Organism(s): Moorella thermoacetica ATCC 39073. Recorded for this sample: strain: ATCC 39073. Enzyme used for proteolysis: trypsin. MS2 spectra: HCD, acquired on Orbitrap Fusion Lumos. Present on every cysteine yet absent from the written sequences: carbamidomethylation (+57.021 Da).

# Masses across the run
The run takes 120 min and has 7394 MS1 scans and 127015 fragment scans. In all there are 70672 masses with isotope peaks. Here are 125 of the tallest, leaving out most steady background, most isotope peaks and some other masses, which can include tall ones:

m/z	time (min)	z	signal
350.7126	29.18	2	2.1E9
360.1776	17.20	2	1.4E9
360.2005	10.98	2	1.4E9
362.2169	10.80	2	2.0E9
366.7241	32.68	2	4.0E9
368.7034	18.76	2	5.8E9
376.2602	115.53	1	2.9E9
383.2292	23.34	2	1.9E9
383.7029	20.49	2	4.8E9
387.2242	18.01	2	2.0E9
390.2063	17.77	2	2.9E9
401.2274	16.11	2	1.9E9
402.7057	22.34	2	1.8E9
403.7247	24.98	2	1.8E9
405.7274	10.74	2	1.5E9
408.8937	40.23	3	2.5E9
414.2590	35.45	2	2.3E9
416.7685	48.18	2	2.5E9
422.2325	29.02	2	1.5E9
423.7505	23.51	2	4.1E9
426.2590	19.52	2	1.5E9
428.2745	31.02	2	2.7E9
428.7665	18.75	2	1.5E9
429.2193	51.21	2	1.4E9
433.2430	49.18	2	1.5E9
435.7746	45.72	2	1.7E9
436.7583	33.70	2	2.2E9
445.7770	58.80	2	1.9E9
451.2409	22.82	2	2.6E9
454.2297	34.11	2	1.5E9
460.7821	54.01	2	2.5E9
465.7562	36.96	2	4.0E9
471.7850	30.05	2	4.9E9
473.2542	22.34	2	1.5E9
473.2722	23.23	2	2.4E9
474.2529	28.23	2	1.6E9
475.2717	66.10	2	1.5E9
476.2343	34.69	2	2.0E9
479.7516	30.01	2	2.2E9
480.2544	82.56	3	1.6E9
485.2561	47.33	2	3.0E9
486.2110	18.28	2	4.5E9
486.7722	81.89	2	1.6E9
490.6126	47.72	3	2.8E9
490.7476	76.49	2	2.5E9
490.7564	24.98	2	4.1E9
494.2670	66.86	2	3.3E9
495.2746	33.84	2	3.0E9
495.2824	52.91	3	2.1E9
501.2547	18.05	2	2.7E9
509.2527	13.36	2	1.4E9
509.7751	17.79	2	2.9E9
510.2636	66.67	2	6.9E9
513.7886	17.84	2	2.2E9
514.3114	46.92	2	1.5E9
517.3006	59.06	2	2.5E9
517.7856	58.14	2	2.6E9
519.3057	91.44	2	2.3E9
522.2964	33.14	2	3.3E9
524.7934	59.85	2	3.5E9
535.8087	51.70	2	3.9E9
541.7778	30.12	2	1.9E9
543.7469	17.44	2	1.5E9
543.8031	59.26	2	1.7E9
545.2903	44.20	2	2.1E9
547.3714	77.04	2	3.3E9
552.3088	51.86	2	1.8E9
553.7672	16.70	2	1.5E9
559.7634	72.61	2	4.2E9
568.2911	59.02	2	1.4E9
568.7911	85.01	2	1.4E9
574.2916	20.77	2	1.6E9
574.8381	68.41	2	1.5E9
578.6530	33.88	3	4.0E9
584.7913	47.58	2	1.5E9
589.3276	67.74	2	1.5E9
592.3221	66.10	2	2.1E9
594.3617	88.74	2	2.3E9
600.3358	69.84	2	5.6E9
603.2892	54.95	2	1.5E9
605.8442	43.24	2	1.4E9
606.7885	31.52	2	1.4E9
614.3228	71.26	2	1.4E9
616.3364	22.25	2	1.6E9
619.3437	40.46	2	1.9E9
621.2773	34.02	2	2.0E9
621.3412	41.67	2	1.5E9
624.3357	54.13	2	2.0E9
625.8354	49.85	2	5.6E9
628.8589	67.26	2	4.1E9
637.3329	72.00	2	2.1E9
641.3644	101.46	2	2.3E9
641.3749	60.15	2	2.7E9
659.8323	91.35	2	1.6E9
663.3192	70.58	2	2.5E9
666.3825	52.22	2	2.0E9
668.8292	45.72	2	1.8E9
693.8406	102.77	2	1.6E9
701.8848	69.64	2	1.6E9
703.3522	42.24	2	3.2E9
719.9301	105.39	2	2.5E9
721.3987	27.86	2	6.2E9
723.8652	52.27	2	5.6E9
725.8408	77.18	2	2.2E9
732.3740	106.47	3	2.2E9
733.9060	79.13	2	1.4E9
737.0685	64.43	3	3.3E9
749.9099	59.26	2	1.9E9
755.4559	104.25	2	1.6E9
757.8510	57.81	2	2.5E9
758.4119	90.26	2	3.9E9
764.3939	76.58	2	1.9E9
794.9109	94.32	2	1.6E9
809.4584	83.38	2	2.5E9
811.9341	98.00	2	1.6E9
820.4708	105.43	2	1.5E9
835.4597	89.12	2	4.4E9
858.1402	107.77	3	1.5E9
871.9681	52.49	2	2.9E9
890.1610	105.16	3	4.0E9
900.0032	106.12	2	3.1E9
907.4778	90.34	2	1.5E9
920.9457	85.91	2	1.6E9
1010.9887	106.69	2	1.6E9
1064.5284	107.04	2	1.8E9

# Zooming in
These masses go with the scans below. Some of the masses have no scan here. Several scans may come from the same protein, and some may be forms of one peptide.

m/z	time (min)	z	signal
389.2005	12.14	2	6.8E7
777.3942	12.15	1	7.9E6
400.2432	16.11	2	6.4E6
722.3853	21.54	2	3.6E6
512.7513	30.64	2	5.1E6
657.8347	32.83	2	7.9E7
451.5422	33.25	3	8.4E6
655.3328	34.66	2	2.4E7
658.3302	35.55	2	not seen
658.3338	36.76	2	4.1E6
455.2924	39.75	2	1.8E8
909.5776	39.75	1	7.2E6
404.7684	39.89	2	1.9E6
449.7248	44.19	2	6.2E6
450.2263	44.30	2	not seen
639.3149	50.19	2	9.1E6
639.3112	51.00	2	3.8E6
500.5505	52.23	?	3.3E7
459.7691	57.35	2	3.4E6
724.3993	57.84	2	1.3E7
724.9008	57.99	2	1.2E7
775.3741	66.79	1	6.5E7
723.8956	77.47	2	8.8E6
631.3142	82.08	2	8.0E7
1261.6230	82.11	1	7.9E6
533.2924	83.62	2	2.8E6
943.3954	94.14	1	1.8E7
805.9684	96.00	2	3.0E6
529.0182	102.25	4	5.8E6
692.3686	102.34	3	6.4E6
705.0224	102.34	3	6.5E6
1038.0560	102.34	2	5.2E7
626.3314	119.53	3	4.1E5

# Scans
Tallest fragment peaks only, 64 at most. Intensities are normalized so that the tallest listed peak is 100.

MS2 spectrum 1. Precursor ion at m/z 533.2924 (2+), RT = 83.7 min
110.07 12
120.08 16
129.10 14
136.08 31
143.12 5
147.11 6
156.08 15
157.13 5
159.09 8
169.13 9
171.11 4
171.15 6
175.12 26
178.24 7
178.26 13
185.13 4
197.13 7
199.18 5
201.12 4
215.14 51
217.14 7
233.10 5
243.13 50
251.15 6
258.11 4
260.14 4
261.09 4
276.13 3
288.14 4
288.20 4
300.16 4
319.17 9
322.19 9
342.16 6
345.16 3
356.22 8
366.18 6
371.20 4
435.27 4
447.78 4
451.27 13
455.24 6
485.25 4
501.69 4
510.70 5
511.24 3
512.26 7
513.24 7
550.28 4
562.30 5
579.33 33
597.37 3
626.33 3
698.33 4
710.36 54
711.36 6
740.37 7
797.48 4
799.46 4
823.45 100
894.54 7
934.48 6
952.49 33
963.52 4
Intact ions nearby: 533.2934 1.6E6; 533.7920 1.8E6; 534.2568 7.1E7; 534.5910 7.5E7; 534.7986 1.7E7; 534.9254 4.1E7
Peaks accounted for:
m/z 175.12: y1+ +R
m/z 288.20: y2+ +L
m/z 451.27: y3+ +Y
m/z 579.33: y4+ +Q
m/z 710.36: y5+ +M
m/z 823.45: y6+ +L
m/z 952.49: y7+ +E
m/z 243.13: b2+ +LE
m/z 356.22: b3+ +L
m/z 562.30: y4-NH3+
m/z 934.48: y7-H2O+
m/z 215.14: a2+
m/z 136.08: Y immonium
Potential peptides: {"LELMQYLR": "99%"}
Protein: DegT/DnrJ/EryC1/StrS aminotransferase (Moth_0752, Q2RKG9)

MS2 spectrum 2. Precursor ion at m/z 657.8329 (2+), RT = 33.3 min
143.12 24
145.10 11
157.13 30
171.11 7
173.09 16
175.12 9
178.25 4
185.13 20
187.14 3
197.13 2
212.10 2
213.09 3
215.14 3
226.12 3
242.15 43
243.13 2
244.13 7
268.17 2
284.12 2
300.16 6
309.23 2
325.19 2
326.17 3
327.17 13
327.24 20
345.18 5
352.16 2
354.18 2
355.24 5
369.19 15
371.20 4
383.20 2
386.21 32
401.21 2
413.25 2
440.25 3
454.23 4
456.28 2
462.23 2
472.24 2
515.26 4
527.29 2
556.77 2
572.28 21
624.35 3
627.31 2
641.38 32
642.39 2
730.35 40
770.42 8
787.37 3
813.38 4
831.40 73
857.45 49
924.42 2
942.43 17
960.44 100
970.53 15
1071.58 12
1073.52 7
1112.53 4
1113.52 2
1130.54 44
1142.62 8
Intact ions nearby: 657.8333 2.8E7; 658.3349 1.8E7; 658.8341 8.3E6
Peaks accounted for:
m/z 175.12: y1+ +R
m/z 386.21: y3+ +PN
m/z 515.26: y4+ +E
m/z 572.28: y5+ +G
m/z 730.35: y7+ +AS
m/z 831.40: y8+ +T
m/z 960.44: y9+ +E
m/z 1073.52: y10+ +I
m/z 1130.54: y11+ +G
m/z 185.13: b2+ +AL
m/z 242.15: b3+ +G
m/z 355.24: b4+ +I
m/z 369.19: y3-NH3+
m/z 813.38: y8-H2O+
m/z 942.43: y9-H2O+
m/z 1112.53: y11-H2O+
m/z 1113.52: y11-NH3+
m/z 556.77: y11-H2O++
m/z 157.13: a2+
m/z 327.24: a4+
m/z 143.12: LG-CO internal
m/z 145.10: TA-CO internal
m/z 171.11: LG internal
m/z 173.09: TA internal
m/z 212.10: PN internal
m/z 215.14: IE-CO internal
m/z 243.13: IE internal
m/z 284.12: GEP internal
m/z 300.16: GIE internal
m/z 401.21: GIET internal
Potential peptides: {"ALGIETASGEPNR": "90%"}
Protein: Large ribosomal subunit protein uL11 (rplK, Q2RFN5)

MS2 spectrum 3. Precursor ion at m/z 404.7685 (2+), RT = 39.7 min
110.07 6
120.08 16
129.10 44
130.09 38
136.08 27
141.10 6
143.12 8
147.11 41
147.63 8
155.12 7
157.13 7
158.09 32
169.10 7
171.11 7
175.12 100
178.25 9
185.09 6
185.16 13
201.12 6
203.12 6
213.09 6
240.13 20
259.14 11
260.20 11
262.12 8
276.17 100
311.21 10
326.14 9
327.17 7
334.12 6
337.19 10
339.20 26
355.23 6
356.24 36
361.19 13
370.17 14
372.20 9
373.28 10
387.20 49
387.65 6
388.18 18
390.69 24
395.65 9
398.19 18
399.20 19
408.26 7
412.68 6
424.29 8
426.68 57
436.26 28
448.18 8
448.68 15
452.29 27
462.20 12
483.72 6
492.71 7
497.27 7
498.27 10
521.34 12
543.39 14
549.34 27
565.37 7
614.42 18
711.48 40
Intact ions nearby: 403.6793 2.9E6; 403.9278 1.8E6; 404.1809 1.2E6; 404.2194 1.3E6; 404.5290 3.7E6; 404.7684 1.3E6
Peaks accounted for:
m/z 147.11: y1+ +K
m/z 260.20: y2+ +L
m/z 373.28: y3+ +L
m/z 543.39: y5+ +AV
m/z 614.42: y6+ +A
m/z 711.48: y7+ +P
m/z 356.24: y7++
m/z 337.19: b4+
m/z 436.26: b5+ +V
m/z 549.34: b6+ +L
m/z 129.10: y1-H2O+
m/z 130.09: y1-NH3+
m/z 408.26: a5+
m/z 521.34: a6+
m/z 240.13: PAA internal
m/z 339.20: PAAV internal
m/z 355.23: AAVL internal
m/z 452.29: PAAVL internal
m/z 565.37: PAAVLL internal
Potential peptides: {"PPAAVLLK": "99%"}
Protein: Large ribosomal subunit protein uL11 (rplK, Q2RFN5)

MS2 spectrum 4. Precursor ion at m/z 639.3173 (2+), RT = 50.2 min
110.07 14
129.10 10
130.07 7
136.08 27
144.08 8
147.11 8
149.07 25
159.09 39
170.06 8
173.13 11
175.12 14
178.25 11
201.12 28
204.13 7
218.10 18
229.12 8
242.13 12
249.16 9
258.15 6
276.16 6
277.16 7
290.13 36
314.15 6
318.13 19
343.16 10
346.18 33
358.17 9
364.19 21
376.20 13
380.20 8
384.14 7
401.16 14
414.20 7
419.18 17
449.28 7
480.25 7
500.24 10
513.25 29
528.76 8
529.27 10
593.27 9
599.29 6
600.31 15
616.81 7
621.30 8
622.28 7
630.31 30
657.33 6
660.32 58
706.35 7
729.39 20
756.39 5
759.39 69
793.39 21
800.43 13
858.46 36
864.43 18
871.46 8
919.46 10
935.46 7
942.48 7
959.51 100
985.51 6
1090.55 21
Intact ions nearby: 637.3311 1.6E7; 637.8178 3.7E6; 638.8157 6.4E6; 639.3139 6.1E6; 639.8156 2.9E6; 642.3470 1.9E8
Peaks accounted for:
m/z 175.12: y1+ +R
m/z 376.20: y3+ +NS
m/z 513.25: y4+ +H
m/z 660.32: y5+ +F
m/z 759.39: y6+ +V
m/z 380.20: y6++
m/z 858.46: y7+ +V
m/z 959.51: y8+ +T
m/z 480.25: y8++
m/z 1090.55: y9+ +M
m/z 318.13: b2+ +WM
m/z 419.18: b3+ +T
m/z 942.48: y8-NH3+
m/z 401.16: b3-H2O+
m/z 500.24: b4-H2O+
m/z 290.13: a2+
m/z 630.31: p-NH3++
m/z 173.13: TV-CO internal
m/z 201.12: TV internal
m/z 110.07: H immonium
m/z 159.09: W immonium
Potential peptides: {"WMTVVFHNSR at M+1": "90%"}
Protein: DNA methylase N-4/N-6 (Moth_0639, Q2RKS2)
Apparently also in the isolation window: DLNAASIEAAM(ox)R, charge 2, m/z 639.31; its peaks: b2+ 229.12, b3+ 343.16, b4+ 414.20, y5+ 593.27, y7+ 793.39, y8+ 864.43, y9+ 935.46

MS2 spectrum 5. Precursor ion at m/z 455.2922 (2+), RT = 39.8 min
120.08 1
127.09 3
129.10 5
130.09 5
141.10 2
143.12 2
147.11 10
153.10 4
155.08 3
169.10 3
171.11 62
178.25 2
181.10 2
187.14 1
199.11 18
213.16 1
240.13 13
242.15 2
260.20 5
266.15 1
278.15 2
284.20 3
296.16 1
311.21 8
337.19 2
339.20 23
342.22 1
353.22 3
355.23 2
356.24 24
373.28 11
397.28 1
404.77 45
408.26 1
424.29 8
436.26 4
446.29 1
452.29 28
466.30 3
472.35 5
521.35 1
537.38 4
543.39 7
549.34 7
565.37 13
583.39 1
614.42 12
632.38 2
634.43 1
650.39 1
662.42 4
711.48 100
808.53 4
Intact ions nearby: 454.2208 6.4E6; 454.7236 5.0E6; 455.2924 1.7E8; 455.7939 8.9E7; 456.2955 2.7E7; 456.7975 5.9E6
Relative to scan 3, the neutral mass is about 101.05 Da heavier. Shared peaks include that scan's y1+, y2+, y3+, y5+, y6+, y7+ and y7++. Shifted by that mass: scan 3's b6+ to 650.39 (b7+ here).
Peaks accounted for:
m/z 147.11: y1+ +K
m/z 260.20: y2+ +L
m/z 373.28: y3+ +L
m/z 472.35: y4+ +V
m/z 543.39: y5+ +A
m/z 614.42: y6+ +A
m/z 711.48: y7+ +P
m/z 356.24: y7++
m/z 808.53: y8+ +P
m/z 404.77: y8++
m/z 199.11: b2+ +TP
m/z 296.16: b3+ +P
m/z 650.39: b7+
m/z 129.10: y1-H2O+
m/z 130.09: y1-NH3+
m/z 181.10: b2-H2O+
m/z 278.15: b3-H2O+
m/z 632.38: b7-H2O+
m/z 171.11: a2+
m/z 446.29: p-H2O++
m/z 141.10: PA-CO internal
m/z 169.10: PA internal
m/z 213.16: VL internal
m/z 240.13: PAA internal
m/z 242.15: AAV internal
m/z 266.15: PPA internal
m/z 284.20: AVL internal
m/z 337.19: PPAA internal
m/z 339.20: PAAV internal
m/z 355.23: AAVL internal
m/z 397.28: AVLL internal
m/z 436.26: PPAAV internal
m/z 452.29: PAAVL internal
m/z 549.34: PPAAVL internal
m/z 565.37: PAAVLL internal
Potential peptides: {"TPPAAVLLK": "99%"}
Protein: Large ribosomal subunit protein uL11 (rplK, Q2RFN5)

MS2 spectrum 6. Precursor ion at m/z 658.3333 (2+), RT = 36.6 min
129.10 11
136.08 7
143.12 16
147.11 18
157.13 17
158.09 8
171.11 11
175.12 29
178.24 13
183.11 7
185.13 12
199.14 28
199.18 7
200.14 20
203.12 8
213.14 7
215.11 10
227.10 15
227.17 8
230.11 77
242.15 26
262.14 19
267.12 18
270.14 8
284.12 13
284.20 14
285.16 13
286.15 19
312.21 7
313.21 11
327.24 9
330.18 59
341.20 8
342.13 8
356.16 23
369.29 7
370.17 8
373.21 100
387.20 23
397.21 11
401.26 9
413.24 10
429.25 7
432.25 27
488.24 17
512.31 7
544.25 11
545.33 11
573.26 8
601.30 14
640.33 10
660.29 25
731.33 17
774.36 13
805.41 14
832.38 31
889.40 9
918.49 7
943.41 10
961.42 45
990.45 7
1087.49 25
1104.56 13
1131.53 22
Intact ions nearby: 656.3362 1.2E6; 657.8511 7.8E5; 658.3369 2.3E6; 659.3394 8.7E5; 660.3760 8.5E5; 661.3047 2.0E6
Relative to scan 2, this peptide measures about 1.00 Da heavier. Shared peaks include that scan's b2+, b3+ and y1+. Moved by the same mass: that scan's y7+ to 731.33, y9+ to 961.42, y11+ to 1131.53.
Peaks accounted for:
m/z 175.12: y1+ +R
m/z 387.20: y3+ +PN(deam)
m/z 573.26: y5+ +GE
m/z 660.29: y6+ +S
m/z 731.33: y7+ +A
m/z 832.38: y8+ +T
m/z 961.42: y9+ +E
m/z 1131.53: y11+ +GI
m/z 185.13: b2+ +AL
m/z 242.15: b3+ +G
m/z 158.09: y1-NH3+
m/z 370.17: y3-NH3+
m/z 943.41: y9-H2O+
m/z 157.13: a2+
m/z 284.12: GEP internal
m/z 284.20: LGI internal
m/z 342.13: EPN(deam) internal
m/z 413.24: LGIE internal
Potential peptides: {"ALGIETASGEPN(deam)R": "85%"}
Protein: Large ribosomal subunit protein uL11 (rplK, Q2RFN5)

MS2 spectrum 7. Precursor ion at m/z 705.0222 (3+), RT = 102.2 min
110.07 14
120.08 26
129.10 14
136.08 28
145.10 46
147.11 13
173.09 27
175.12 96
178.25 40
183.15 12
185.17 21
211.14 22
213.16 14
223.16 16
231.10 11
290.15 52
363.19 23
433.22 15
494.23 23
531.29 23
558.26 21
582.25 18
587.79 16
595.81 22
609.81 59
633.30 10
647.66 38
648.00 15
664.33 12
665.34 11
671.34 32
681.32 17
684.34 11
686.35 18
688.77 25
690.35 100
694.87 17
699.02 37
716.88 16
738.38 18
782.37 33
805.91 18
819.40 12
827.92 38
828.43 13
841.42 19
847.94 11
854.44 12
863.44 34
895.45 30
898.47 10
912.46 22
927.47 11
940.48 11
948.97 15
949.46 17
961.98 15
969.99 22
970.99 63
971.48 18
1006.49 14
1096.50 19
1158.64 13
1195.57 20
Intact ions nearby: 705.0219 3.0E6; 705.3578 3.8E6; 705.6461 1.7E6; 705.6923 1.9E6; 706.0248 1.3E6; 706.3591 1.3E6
Peaks accounted for:
m/z 175.12: y1+ +R
m/z 290.15: y2+ +D
m/z 582.25: y4+ +YE
m/z 681.32: y5+ +V
m/z 782.37: y6+ +T
m/z 895.45: y7+ +I
m/z 827.92: y14++
m/z 863.44: y15++ +A
m/z 927.47: y16++ +Q
m/z 970.99: y17++ +S
m/z 647.66: y17+++
m/z 671.34: y18+++ +A
m/z 173.09: b2+ +TA
m/z 854.44: y15-H2O++
m/z 961.98: y17-H2O++
m/z 145.10: a2+
m/z 699.02: p-H2O+++
m/z 136.08: Y immonium
Potential peptides: {"TASQAGLIIPVEITVYEDR with a calcium ion in place of two protons (+37.947 Da) (unlocalised)": "90%"}
Protein: Large ribosomal subunit protein uL11 (rplK, Q2RFN5)

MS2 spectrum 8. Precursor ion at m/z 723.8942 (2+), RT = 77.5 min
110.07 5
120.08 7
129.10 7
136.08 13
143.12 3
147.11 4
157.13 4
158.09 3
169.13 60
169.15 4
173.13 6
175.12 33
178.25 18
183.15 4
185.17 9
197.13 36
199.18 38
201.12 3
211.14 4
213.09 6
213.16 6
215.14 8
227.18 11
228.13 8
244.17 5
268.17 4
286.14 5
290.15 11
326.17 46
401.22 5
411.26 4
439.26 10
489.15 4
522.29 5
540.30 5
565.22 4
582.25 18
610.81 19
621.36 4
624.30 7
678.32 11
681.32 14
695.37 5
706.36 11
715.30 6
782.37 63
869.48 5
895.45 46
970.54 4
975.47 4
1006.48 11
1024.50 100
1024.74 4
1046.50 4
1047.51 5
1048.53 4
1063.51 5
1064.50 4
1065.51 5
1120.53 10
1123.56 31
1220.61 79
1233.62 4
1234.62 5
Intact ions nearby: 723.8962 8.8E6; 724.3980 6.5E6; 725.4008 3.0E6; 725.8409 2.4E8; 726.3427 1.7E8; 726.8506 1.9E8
Against scan 7, this peptide measures about 666.27 Da lighter. Shared peaks include scan 7's y1+, y2+, y4+, y5+, y6+ and y7+.
Peaks accounted for:
m/z 175.12: y1+ +R
m/z 290.15: y2+ +D
m/z 582.25: y4+ +YE
m/z 681.32: y5+ +V
m/z 782.37: y6+ +T
m/z 895.45: y7+ +I
m/z 1024.50: y8+ +E
m/z 1123.56: y9+ +V
m/z 1220.61: y10+ +P
m/z 610.81: y10++
m/z 227.18: b2+ +II
m/z 158.09: y1-NH3+
m/z 565.22: y4-NH3+
m/z 1006.48: y8-H2O+
m/z 199.18: a2+
m/z 169.13: PV-CO internal
m/z 173.13: TV-CO internal
m/z 183.15: IP-CO internal
m/z 197.13: PV internal
m/z 201.12: TV internal
m/z 211.14: IP internal
m/z 215.14: IT internal
m/z 326.17: PVE internal
m/z 439.26: IPVE internal
m/z 540.30: PVEIT internal
m/z 136.08: Y immonium
Potential peptides: {"IIPVEITVYEDR": "99%"}
Protein: Large ribosomal subunit protein uL11 (rplK, Q2RFN5)

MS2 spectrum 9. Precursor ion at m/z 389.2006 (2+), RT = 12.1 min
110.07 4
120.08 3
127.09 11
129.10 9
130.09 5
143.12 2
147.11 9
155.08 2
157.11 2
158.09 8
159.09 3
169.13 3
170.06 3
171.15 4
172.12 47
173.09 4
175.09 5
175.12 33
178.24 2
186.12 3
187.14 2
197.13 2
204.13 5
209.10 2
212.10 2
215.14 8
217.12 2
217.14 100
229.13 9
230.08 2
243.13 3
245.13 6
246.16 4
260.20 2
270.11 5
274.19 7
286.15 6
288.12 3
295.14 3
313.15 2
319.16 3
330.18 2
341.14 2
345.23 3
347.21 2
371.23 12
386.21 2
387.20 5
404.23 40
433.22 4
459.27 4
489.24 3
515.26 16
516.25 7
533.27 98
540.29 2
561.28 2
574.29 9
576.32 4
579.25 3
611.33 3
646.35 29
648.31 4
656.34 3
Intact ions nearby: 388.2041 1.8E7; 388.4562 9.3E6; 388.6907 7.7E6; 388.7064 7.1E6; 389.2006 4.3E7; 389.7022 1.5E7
Peaks accounted for:
m/z 175.12: y1+ +R
m/z 246.16: y2+ +A
m/z 347.21: y3+ +T
m/z 404.23: y4+ +G
m/z 533.27: y5+ +E
m/z 646.35: y6+ +I
m/z 245.13: b2+ +MI
m/z 157.11: y1-H2O+
m/z 158.09: y1-NH3+
m/z 229.13: y2-NH3+
m/z 330.18: y3-NH3+
m/z 386.21: y4-H2O+
m/z 387.20: y4-NH3+
m/z 515.26: y5-H2O+
m/z 516.25: y5-NH3+
m/z 217.14: a2+
m/z 155.08: TA-H2O internal
m/z 173.09: TA internal
m/z 215.14: IE-CO internal
m/z 243.13: IE internal
m/z 270.11: EGT-H2O internal
m/z 288.12: EGT internal
Potential peptides: {"MIEGTAR": "99%"}
Protein: Large ribosomal subunit protein uL11 (rplK, Q2RFN5)

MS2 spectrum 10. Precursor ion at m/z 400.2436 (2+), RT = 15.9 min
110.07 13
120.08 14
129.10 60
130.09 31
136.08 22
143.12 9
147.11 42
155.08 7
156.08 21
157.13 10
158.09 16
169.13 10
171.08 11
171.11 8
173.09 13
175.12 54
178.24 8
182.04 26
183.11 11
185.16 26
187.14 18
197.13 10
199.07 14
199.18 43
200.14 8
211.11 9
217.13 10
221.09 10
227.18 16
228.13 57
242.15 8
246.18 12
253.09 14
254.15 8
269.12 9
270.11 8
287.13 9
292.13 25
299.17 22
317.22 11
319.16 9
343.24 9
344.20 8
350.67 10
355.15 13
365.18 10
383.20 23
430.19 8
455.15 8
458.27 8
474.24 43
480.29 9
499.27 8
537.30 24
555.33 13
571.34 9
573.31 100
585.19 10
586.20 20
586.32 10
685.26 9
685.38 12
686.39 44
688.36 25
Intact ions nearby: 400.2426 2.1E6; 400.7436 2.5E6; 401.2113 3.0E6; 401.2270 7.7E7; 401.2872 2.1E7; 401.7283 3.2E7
Peaks accounted for:
m/z 175.12: y1+ +R
m/z 474.24: y4+ +NQG
m/z 573.31: y5+ +V
m/z 686.39: y6+ +L
m/z 227.18: b2+ +IL
m/z 158.09: y1-NH3+
m/z 199.18: a2+
Potential peptides: {"ILVNQGR": "50%"}
Protein: DegT/DnrJ/EryC1/StrS aminotransferase (Moth_0752, Q2RKG9), if the peptide is right

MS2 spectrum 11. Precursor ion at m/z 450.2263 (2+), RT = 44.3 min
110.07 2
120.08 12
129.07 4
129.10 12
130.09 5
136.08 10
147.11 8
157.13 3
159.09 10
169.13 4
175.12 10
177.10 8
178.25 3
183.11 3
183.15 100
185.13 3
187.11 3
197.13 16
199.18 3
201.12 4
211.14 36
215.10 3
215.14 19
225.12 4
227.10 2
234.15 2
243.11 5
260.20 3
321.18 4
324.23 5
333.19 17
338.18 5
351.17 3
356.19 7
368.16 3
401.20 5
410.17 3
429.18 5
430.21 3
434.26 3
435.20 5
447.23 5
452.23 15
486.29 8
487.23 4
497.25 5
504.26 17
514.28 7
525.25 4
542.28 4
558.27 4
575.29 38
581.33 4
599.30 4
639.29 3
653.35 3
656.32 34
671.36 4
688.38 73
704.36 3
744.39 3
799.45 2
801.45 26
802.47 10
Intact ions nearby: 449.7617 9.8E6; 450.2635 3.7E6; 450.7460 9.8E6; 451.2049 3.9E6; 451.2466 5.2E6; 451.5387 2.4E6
Peaks accounted for:
m/z 175.12: y1+ +R
m/z 338.18: y2+ +Y
m/z 452.23: y3+ +N
m/z 599.30: y4+ +F
m/z 656.32: y5+ +G
m/z 435.20: y3-NH3+
m/z 639.29: y5-NH3+
m/z 225.12: b2-H2O+
m/z 215.14: a2+
m/z 120.08: F immonium
m/z 136.08: Y immonium
Potential peptides: {"EIGFNYR at M+1": "99%"}
Protein: DegT/DnrJ/EryC1/StrS aminotransferase (Moth_0752, Q2RKG9)

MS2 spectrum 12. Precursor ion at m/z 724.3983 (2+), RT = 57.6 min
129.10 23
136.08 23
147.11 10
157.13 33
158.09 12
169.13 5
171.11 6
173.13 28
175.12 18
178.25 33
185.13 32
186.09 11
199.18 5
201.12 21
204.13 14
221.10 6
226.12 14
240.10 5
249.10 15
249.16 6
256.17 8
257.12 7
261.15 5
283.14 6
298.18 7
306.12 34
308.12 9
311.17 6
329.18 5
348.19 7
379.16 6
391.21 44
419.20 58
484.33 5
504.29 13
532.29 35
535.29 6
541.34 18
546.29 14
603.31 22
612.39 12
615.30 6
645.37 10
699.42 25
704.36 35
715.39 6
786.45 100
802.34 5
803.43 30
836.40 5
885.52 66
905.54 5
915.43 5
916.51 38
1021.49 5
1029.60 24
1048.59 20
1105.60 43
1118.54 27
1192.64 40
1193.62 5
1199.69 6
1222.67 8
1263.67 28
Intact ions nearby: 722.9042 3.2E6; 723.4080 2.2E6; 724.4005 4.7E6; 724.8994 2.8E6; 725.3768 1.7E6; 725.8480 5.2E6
Peaks accounted for:
m/z 175.12: y1+ +R
m/z 484.33: y4+ +PLV
m/z 541.34: y5+ +G
m/z 612.39: y6+ +A
m/z 699.42: y7+ +S
m/z 786.45: y8+ +S
m/z 885.52: y9+ +V
m/z 1048.59: y10+ +Y
m/z 1105.60: y11+ +G
m/z 1192.64: y12+ +S
m/z 1263.67: y13+ +A
m/z 185.13: b2+ +AL
m/z 256.17: b3+ +A
m/z 836.40: b9+
m/z 158.09: y1-NH3+
m/z 157.13: a2+
m/z 715.39: p-H2O++
m/z 226.12: AGP internal
m/z 308.12: SGY internal
m/z 329.18: LASG internal
m/z 136.08: Y immonium
Potential peptides: {"ALASGYVSSAGPLVR": "99%"}
Protein: DegT/DnrJ/EryC1/StrS aminotransferase (Moth_0752, Q2RKG9)

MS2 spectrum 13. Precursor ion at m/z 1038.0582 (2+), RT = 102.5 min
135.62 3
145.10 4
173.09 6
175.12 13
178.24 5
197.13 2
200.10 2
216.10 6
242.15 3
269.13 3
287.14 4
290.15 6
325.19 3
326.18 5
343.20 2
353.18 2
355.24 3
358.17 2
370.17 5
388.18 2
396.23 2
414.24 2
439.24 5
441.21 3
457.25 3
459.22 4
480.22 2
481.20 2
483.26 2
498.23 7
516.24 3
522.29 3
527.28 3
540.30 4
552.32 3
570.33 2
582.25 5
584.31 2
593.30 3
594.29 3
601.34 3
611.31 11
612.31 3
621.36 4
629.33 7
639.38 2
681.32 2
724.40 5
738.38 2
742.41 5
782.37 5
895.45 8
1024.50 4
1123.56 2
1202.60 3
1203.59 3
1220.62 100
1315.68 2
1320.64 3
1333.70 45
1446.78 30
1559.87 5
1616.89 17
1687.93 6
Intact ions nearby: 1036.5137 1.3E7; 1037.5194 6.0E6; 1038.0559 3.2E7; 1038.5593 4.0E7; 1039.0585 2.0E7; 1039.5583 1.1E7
Compared with scan 7, the neutral mass is about 37.94 Da lighter. Recurring here: that scan's b2+, y1+, y2+, y4+, y5+, y6+ and y7+.
Peaks accounted for:
m/z 175.12: y1+ +R
m/z 290.15: y2+ +D
m/z 582.25: y4+ +YE
m/z 681.32: y5+ +V
m/z 782.37: y6+ +T
m/z 895.45: y7+ +I
m/z 1024.50: y8+ +E
m/z 1123.56: y9+ +V
m/z 1220.62: y10+ +P
m/z 1333.70: y11+ +I
m/z 1446.78: y12+ +I
m/z 1559.87: y13+ +L
m/z 1616.89: y14+ +G
m/z 1687.93: y15+ +A
m/z 173.09: b2+ +TA
m/z 388.18: b4+ +SQ
m/z 459.22: b5+ +A
m/z 516.24: b6+ +G
m/z 629.33: b7+ +L
m/z 742.41: b8+ +I
m/z 1202.60: y10-H2O+
m/z 1203.59: y10-NH3+
m/z 1315.68: y11-H2O+
m/z 441.21: b5-H2O+
m/z 498.23: b6-H2O+
m/z 611.31: b7-H2O+
m/z 724.40: b8-H2O+
m/z 145.10: a2+
m/z 197.13: PV internal
m/z 200.10: QA internal
m/z 216.10: SQ internal
m/z 242.15: AGL internal
m/z 269.13: ASQ-H2O internal
m/z 287.14: ASQ internal
m/z 355.24: AGLI internal
m/z 358.17: ASQA internal
m/z 639.38: PVEITV internal
Potential peptides: {"TASQAGLIIPVEITVYEDR": "99%"}
Protein: Large ribosomal subunit protein uL11 (rplK, Q2RFN5)

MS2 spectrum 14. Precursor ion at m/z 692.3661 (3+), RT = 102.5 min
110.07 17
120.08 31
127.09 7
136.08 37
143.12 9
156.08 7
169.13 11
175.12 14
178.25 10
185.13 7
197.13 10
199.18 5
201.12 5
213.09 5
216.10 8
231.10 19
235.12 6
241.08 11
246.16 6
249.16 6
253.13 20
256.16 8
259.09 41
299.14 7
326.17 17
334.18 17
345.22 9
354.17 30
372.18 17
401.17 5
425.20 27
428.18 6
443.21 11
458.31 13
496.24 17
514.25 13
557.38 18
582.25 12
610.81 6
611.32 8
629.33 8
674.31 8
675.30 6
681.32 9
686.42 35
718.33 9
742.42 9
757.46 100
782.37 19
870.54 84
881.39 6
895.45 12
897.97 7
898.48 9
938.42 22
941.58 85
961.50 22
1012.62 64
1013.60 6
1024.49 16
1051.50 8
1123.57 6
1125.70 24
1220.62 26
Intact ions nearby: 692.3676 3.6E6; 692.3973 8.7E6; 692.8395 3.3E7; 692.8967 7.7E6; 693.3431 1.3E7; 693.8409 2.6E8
The same neutral mass as scan 13, at another charge and at about the same time. Shared peaks include scan 13's b8+, y1+, y5+, y6+, y7+, y8+, y9+ and y10+.
Peaks accounted for:
m/z 175.12: y1+ +R
m/z 681.32: y5+
m/z 782.37: y6+ +T
m/z 895.45: y7+ +I
m/z 1024.49: y8+ +E
m/z 1123.57: y9+ +V
m/z 1220.62: y10+ +P
m/z 610.81: y10++
m/z 629.33: b7+
m/z 742.42: b8+ +I
m/z 611.32: b7-H2O+
m/z 136.08: Y immonium
Potential peptides: {"TASQAGLIIPVEITVYEDR": "90%"}
Protein: Large ribosomal subunit protein uL11 (rplK, Q2RFN5)

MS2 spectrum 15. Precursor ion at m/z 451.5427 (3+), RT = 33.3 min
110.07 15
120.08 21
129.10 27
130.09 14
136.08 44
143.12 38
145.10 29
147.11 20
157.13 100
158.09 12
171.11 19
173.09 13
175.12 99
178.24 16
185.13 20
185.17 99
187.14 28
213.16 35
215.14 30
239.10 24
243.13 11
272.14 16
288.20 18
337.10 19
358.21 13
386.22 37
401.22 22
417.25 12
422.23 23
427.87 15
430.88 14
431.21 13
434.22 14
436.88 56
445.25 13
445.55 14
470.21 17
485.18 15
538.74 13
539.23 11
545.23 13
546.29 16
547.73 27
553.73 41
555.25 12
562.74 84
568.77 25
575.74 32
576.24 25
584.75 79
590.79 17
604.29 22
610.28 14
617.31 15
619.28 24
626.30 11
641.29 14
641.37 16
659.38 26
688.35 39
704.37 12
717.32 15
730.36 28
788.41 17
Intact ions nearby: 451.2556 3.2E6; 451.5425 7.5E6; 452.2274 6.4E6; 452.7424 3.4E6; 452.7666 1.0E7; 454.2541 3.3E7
Peaks accounted for:
m/z 175.12: y1+ +R
m/z 386.22: y3+ +PN
m/z 730.36: y7+
m/z 584.75: y11++
m/z 641.29: y12++ +L
m/z 427.87: y12+++
m/z 185.13: b2+ +AL
m/z 158.09: y1-NH3+
m/z 272.14: y2-NH3+
m/z 555.25: y5-NH3+
m/z 547.73: y10-NH3++
m/z 575.74: y11-H2O++
m/z 576.24: y11-NH3++
m/z 157.13: a2+
m/z 445.55: p-H2O+++
Potential peptides: {"ALGIETASGEPNR plus a calcium ion in place of two protons (+37.947 Da), site not determined": "40%"}
Protein: Large ribosomal subunit protein uL11 (rplK, Q2RFN5), if the peptide is right

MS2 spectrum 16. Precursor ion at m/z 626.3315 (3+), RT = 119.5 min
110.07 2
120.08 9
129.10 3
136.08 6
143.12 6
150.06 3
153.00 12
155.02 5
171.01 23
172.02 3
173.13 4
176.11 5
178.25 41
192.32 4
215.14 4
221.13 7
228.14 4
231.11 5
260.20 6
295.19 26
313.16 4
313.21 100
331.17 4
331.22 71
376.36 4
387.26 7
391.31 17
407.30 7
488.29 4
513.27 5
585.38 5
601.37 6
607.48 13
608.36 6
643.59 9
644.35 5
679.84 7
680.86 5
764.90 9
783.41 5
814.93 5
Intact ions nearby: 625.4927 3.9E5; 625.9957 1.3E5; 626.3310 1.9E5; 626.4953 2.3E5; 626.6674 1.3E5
Peaks accounted for: nothing assigned
Potential peptides: unassigned

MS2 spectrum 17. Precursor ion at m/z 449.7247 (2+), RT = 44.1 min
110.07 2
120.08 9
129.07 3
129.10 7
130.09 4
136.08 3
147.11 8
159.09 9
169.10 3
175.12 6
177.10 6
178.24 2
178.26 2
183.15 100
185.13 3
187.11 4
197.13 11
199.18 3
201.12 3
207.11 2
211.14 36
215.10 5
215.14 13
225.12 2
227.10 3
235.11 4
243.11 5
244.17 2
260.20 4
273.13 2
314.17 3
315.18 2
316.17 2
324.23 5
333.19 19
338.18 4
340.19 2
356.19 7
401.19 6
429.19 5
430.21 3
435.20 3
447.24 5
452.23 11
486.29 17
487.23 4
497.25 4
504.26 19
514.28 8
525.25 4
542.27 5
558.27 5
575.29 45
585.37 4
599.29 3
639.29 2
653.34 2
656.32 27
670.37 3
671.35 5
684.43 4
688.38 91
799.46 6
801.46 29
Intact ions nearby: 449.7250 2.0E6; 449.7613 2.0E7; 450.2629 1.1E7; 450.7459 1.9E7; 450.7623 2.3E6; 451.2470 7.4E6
Peaks accounted for:
m/z 175.12: y1+ +R
m/z 338.18: y2+ +Y
m/z 452.23: y3+ +N
m/z 599.29: y4+ +F
m/z 656.32: y5+ +G
m/z 435.20: y3-NH3+
m/z 639.29: y5-NH3+
m/z 225.12: b2-H2O+
m/z 215.14: a2+
m/z 120.08: F immonium
m/z 136.08: Y immonium
Potential peptides: {"EIGFNYR": "90%"}
Protein: DegT/DnrJ/EryC1/StrS aminotransferase (Moth_0752, Q2RKG9)
Apparently also in the isolation window: VDVVPEIK, charge 2, m/z 449.77; its peaks: y1+ 147.11, b2+ 215.10, y2+ 260.20, b3+ 314.17, y4+ 486.29, y6+ 684.43, y7+ 799.46

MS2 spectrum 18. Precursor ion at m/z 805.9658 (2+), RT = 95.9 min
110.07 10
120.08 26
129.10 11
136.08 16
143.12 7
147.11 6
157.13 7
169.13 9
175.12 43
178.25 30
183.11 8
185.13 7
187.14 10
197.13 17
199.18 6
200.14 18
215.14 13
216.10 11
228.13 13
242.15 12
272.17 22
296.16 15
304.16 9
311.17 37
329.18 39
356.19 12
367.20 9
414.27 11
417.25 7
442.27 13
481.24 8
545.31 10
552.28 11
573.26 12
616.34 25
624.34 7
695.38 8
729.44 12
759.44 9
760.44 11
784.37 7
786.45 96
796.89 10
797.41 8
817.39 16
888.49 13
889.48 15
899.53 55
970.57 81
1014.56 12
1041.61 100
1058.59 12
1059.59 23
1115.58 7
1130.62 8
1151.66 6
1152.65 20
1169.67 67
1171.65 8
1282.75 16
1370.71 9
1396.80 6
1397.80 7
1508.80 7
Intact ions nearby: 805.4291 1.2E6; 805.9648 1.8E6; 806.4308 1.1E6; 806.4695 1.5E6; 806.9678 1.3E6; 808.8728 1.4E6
Peaks accounted for:
m/z 175.12: y1+ +R
m/z 304.16: y2+ +E
m/z 417.25: y3+ +L
m/z 545.31: y4+ +Q
m/z 616.34: y5+ +A
m/z 729.44: y6+ +L
m/z 786.45: y7+ +G
m/z 899.53: y8+ +L
m/z 970.57: y9+ +A
m/z 1041.61: y10+ +A
m/z 1169.67: y11+ +Q
m/z 1282.75: y12+ +L
m/z 1396.80: y13+ +N
m/z 215.14: b2+ +LT
m/z 329.18: b3+ +N
m/z 442.27: b4+ +L
m/z 1151.66: y11-H2O+
m/z 1152.65: y11-NH3+
m/z 197.13: b2-H2O+
m/z 311.17: b3-H2O+
m/z 624.34: b6-NH3+
m/z 695.38: b7-NH3+
m/z 187.14: a2+
m/z 414.27: a4+
m/z 157.13: AL-CO internal
m/z 185.13: AL internal
m/z 200.14: NL-CO internal
m/z 216.10: TN internal
m/z 228.13: NL internal
m/z 242.15: LQ internal
m/z 356.19: NLQ internal
m/z 1397.80: y13+ iso1
Potential peptides: {"LTNLQAALGLAQLER": "99%"}
Protein: DegT/DnrJ/EryC1/StrS aminotransferase (Moth_0752, Q2RKG9)

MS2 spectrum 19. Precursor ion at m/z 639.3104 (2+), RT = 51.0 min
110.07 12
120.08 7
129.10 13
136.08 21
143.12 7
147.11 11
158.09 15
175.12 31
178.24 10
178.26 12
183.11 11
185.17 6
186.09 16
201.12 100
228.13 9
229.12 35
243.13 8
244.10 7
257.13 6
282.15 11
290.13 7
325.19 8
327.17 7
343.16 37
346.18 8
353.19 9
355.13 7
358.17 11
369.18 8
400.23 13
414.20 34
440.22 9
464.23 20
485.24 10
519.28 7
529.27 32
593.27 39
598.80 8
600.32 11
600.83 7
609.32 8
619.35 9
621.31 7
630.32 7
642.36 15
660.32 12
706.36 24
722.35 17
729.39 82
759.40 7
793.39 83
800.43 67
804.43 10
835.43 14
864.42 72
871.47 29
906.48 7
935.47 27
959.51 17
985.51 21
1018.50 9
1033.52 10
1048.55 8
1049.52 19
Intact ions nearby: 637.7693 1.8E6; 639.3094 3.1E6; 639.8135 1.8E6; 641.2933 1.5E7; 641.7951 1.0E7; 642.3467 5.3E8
Peaks accounted for:
m/z 175.12: y1+ +R
m/z 464.23: y4+ +AAM(ox)
m/z 593.27: y5+ +E
m/z 706.36: y6+ +I
m/z 793.39: y7+ +S
m/z 864.42: y8+ +A
m/z 935.47: y9+ +A
m/z 229.12: b2+ +DL
m/z 343.16: b3+ +N
m/z 414.20: b4+ +A
m/z 485.24: b5+ +A
m/z 158.09: y1-NH3+
m/z 400.23: y4-CH4SO+
m/z 529.27: y5-CH4SO+
m/z 642.36: y6-CH4SO+
m/z 729.39: y7-CH4SO+
m/z 800.43: y8-CH4SO+
m/z 871.47: y9-CH4SO+
m/z 985.51: y10-CH4SO+
m/z 201.12: a2+
m/z 186.09: NA internal
m/z 228.13: LN internal
m/z 243.13: IE internal
m/z 257.13: NAA internal
Potential peptides: {"DLNAASIEAAM(ox)R": "99%"}
Protein: Large ribosomal subunit protein uL11 (rplK, Q2RFN5)

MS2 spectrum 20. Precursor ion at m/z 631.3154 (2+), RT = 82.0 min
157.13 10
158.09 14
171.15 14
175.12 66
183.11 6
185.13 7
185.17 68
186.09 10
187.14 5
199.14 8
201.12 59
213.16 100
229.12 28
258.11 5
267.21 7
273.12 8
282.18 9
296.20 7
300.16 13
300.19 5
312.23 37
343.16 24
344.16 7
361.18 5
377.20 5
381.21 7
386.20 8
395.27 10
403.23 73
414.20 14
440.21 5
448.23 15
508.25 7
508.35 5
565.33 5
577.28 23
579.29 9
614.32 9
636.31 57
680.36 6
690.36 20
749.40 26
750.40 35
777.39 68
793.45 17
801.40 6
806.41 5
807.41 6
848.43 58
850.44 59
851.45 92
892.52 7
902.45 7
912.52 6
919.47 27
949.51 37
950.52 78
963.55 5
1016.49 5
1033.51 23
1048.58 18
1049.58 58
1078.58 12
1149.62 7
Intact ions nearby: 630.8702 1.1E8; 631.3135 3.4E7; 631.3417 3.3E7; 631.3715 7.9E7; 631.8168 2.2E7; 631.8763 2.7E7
Against scan 19, this peptide measures about 15.99 Da lighter. Shared peaks include that scan's b2+, b3+, b4+ and y1+. Moved by the same mass: scan 19's y4+ to 448.23, y5+ to 577.28, y6+ to 690.36, y7+ to 777.39, y8+ to 848.43.
Peaks accounted for:
m/z 175.12: y1+ +R
m/z 377.20: y3+ +AM
m/z 448.23: y4+ +A
m/z 577.28: y5+ +E
m/z 690.36: y6+ +I
m/z 777.39: y7+ +S
m/z 848.43: y8+ +A
m/z 919.47: y9+ +A
m/z 1033.51: y10+ +N
m/z 229.12: b2+ +DL
m/z 343.16: b3+ +N
m/z 414.20: b4+ +A
m/z 158.09: y1-NH3+
m/z 902.45: y9-NH3+
m/z 1016.49: y10-NH3+
m/z 508.25: y10-H2O++
m/z 201.12: a2+
m/z 386.20: a4+
m/z 344.16: NAAS internal
Potential peptides: {"DLNAASIEAAMR": "99%"}
Protein: Large ribosomal subunit protein uL11 (rplK, Q2RFN5)
Apparently also in the isolation window: IADAVLDAIYAK, charge 2, m/z 631.85; its peaks: b2+ 185.13, b3+ 300.16, y3+ 381.21, y5+ 565.33, y6+ 680.36, y7+ 793.45, y8+ 892.52, y9+ 963.55, y10+ 1078.58, y11+ 1149.62

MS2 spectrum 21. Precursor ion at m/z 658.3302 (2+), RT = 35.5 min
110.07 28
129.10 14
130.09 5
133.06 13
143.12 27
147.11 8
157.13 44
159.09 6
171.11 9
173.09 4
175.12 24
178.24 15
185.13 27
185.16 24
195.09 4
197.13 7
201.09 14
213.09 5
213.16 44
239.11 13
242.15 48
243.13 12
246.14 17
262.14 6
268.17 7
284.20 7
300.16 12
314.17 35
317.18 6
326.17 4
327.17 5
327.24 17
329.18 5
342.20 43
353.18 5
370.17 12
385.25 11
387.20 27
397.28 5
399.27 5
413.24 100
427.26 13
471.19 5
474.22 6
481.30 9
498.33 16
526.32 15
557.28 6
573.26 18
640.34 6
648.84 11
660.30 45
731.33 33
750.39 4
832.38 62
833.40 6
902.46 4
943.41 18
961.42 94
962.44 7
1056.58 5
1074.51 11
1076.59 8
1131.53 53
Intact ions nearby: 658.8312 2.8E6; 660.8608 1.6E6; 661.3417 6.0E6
The same precursor as scan 6. Shared peaks include scan 6's y1+, y3+, y5+, y6+, y7+, y8+, y9+ and y11+.
Peaks accounted for:
m/z 175.12: y1+ +R
m/z 387.20: y3+ +PN(deam)
m/z 573.26: y5+ +GE
m/z 660.30: y6+ +S
m/z 731.33: y7+ +A
m/z 832.38: y8+ +T
m/z 961.42: y9+ +E
m/z 1074.51: y10+ +I
m/z 1131.53: y11+ +G
m/z 185.13: b2+ +AL
m/z 242.15: b3+ +G
m/z 370.17: y3-NH3+
m/z 943.41: y9-H2O+
m/z 157.13: a2+
m/z 143.12: LG-CO internal
m/z 171.11: LG internal
m/z 173.09: TA internal
m/z 213.09: PN(deam) internal
m/z 243.13: IE internal
m/z 284.20: LGI internal
m/z 300.16: GIE internal
m/z 413.24: LGIE internal
Potential peptides: {"ALGIETASGEPN(deam)R": "95%"}
Protein: Large ribosomal subunit protein uL11 (rplK, Q2RFN5)

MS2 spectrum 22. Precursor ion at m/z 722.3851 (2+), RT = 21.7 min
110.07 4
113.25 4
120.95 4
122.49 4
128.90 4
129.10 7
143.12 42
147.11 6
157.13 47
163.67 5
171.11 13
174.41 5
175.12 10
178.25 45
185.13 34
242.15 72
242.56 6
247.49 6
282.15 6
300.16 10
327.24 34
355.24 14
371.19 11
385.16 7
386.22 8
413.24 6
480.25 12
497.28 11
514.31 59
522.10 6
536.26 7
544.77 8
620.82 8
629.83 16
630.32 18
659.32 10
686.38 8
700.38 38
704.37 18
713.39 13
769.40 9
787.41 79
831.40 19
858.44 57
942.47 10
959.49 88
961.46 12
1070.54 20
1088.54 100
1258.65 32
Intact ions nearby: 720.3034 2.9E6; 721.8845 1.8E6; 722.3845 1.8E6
Peaks accounted for:
m/z 147.11: y1+ +K
m/z 514.31: y4+ +PNR
m/z 700.38: y6+ +GE
m/z 787.41: y7+ +S
m/z 858.44: y8+ +A
m/z 959.49: y9+ +T
m/z 480.25: y9++
m/z 1088.54: y10+ +E
m/z 544.77: y10++
m/z 1258.65: y12+ +GI
m/z 629.83: y12++
m/z 686.38: y13++ +L
m/z 185.13: b2+ +AL
m/z 242.15: b3+ +G
m/z 355.24: b4+ +I
m/z 129.10: y1-H2O+
m/z 497.28: y4-NH3+
m/z 769.40: y7-H2O+
m/z 942.47: y9-NH3+
m/z 1070.54: y10-H2O+
m/z 536.26: y10-NH3++
m/z 620.82: y12-H2O++
m/z 157.13: a2+
m/z 327.24: a4+
m/z 143.12: LG-CO internal
m/z 171.11: LG internal
m/z 282.15: GIE-H2O internal
m/z 300.16: GIE internal
m/z 413.24: LGIE internal
m/z 630.32: y12++ iso1
Potential peptides: {"ALGIETASGEPNRK at M+1": "99%"}
Protein: Large ribosomal subunit protein uL11 (rplK, Q2RFN5)

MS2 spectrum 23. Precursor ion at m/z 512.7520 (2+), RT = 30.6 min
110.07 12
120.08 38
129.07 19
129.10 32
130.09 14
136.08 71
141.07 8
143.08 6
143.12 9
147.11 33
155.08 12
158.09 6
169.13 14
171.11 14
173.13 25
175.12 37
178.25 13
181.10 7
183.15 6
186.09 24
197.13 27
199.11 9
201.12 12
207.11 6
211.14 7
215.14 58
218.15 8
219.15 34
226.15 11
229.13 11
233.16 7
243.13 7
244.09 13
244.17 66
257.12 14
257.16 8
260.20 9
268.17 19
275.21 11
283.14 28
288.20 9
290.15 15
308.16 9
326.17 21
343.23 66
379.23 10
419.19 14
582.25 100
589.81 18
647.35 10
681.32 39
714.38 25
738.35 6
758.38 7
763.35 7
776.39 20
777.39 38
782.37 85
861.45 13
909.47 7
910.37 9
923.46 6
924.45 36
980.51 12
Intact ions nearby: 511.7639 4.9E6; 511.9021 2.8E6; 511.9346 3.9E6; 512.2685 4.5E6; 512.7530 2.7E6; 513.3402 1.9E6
Against scan 8, this peptide measures about 422.28 Da lighter. Recurring here: scan 8's y1+, y2+, y4+, y5+ and y6+.
Peaks accounted for:
m/z 175.12: y1+ +R
m/z 290.15: y2+ +D
m/z 419.19: y3+ +E
m/z 582.25: y4+ +Y
m/z 681.32: y5+ +V
m/z 782.37: y6+ +T
m/z 243.13: b2+ +EI
m/z 158.09: y1-NH3+
m/z 326.17: b3-H2O+
m/z 215.14: a2+
m/z 136.08: Y immonium
Potential peptides: {"EITVYEDR": "99%"}
Protein: Large ribosomal subunit protein uL11 (rplK, Q2RFN5)

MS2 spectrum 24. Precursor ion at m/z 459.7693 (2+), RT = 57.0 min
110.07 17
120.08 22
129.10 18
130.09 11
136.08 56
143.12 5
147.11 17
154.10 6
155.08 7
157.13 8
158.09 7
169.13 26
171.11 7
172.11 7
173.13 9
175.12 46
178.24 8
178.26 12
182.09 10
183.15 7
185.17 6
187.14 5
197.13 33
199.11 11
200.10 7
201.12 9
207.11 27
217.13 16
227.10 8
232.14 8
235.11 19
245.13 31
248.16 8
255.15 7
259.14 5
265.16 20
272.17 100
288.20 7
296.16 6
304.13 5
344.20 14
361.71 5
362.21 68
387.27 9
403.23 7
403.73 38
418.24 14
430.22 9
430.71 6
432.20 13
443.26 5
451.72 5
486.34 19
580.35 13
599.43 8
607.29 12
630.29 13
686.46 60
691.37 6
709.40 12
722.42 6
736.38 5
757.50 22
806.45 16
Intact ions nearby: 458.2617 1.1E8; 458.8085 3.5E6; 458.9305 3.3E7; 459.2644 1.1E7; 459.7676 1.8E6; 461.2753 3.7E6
Peaks accounted for:
m/z 147.11: y1+ +K
m/z 248.16: y2+ +T
m/z 403.23: y7++
m/z 129.10: y1-H2O+
m/z 130.09: y1-NH3+
m/z 691.37: y6-NH3+
m/z 183.15: a2+
m/z 120.08: F immonium
Potential peptides: {"LPEFLATK": "90%"}
Protein: DegT/DnrJ/EryC1/StrS aminotransferase (Moth_0752, Q2RKG9)

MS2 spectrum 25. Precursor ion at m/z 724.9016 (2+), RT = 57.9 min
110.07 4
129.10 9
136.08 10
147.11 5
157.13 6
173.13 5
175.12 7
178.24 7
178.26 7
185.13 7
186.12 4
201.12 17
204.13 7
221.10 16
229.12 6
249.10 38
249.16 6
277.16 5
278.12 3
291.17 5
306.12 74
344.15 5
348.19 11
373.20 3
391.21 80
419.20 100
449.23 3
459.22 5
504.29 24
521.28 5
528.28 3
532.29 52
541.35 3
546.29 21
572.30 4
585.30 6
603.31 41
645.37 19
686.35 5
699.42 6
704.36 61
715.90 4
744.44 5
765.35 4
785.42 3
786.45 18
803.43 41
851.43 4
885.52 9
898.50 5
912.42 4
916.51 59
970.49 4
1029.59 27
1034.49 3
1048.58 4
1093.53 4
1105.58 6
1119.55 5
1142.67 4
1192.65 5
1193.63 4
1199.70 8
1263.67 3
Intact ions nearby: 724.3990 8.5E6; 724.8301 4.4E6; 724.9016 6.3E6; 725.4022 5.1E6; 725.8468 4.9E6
Peaks accounted for:
m/z 175.12: y1+ +R
m/z 541.35: y5+
m/z 699.42: y7+ +SA
m/z 786.45: y8+ +S
m/z 885.52: y9+ +V
m/z 1048.58: y10+ +Y
m/z 1263.67: y13+ +ASG
m/z 185.13: b2+ +AL
m/z 157.13: a2+
m/z 136.08: Y immonium
Potential peptides: {"ALASGYVSSAGPLVR at M+1": "90%"}
Protein: DegT/DnrJ/EryC1/StrS aminotransferase (Moth_0752, Q2RKG9)

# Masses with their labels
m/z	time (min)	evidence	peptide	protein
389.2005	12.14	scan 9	MIEGTAR	rplK
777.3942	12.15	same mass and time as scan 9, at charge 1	MIEGTAR	rplK
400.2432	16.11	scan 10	ILVNQGR (uncertain)	DegT/DnrJ/EryC1/StrS aminotransferase (Q2RKG9), if the peptide is right
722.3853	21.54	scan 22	ALGIETASGEPNRK at M+1	rplK
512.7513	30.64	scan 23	EITVYEDR	rplK
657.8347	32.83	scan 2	ALGIETASGEPNR	rplK
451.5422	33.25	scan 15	ALGIETASGEPNR plus a calcium ion in place of two protons (+37.947 Da), site not determined (only a guess)	rplK, if the peptide is right
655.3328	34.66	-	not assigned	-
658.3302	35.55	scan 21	ALGIETASGEPN(deam)R	rplK
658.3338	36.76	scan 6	ALGIETASGEPN(deam)R	rplK
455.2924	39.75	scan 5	TPPAAVLLK	rplK
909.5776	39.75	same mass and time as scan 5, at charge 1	TPPAAVLLK	rplK
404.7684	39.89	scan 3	PPAAVLLK	rplK
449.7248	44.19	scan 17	EIGFNYR	DegT/DnrJ/EryC1/StrS aminotransferase (Q2RKG9)
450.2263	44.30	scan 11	EIGFNYR at M+1	DegT/DnrJ/EryC1/StrS aminotransferase (Q2RKG9)
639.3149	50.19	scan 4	WMTVVFHNSR at M+1	DNA methylase N-4/N-6 (Q2RKS2)
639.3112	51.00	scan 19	DLNAASIEAAM(ox)R	rplK
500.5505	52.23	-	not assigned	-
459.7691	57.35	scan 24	LPEFLATK	DegT/DnrJ/EryC1/StrS aminotransferase (Q2RKG9)
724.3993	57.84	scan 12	ALASGYVSSAGPLVR	DegT/DnrJ/EryC1/StrS aminotransferase (Q2RKG9)
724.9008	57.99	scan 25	ALASGYVSSAGPLVR at M+1	DegT/DnrJ/EryC1/StrS aminotransferase (Q2RKG9)
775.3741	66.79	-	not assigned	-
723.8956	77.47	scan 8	IIPVEITVYEDR	rplK
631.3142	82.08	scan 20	DLNAASIEAAMR	rplK
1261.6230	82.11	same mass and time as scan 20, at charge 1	DLNAASIEAAMR	rplK
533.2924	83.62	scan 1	LELMQYLR	DegT/DnrJ/EryC1/StrS aminotransferase (Q2RKG9)
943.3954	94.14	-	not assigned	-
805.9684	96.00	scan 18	LTNLQAALGLAQLER	DegT/DnrJ/EryC1/StrS aminotransferase (Q2RKG9)
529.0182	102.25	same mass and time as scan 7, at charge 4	TASQAGLIIPVEITVYEDR and a calcium ion in place of two protons (+37.947 Da), position not fixed by the fragments	rplK
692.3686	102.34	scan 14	TASQAGLIIPVEITVYEDR	rplK
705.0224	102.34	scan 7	TASQAGLIIPVEITVYEDR with a calcium ion in place of two protons (+37.947 Da) (unlocalised)	rplK
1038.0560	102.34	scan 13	TASQAGLIIPVEITVYEDR	rplK
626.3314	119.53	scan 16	not assigned	-

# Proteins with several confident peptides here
- Scans 1, 11, 12, 17, 18, 24 and 25: 5 peptides of DegT/DnrJ/EryC1/StrS aminotransferase (Moth_0752, Q2RKG9). These scans cover residues 24-38, 225-254 and 301-308 of its 368 residues. Scan 10 may belong here too.
- Scans 2, 3, 5, 6, 7, 8, 9, 13, 14, 19, 20, 21, 22 and 23: 9 peptides of Large ribosomal subunit protein uL11 (rplK, Q2RFN5). These scans cover residues 46-64, 72-80, 82-95 and 115-133 of its 141 residues. Scan 15 may belong here too.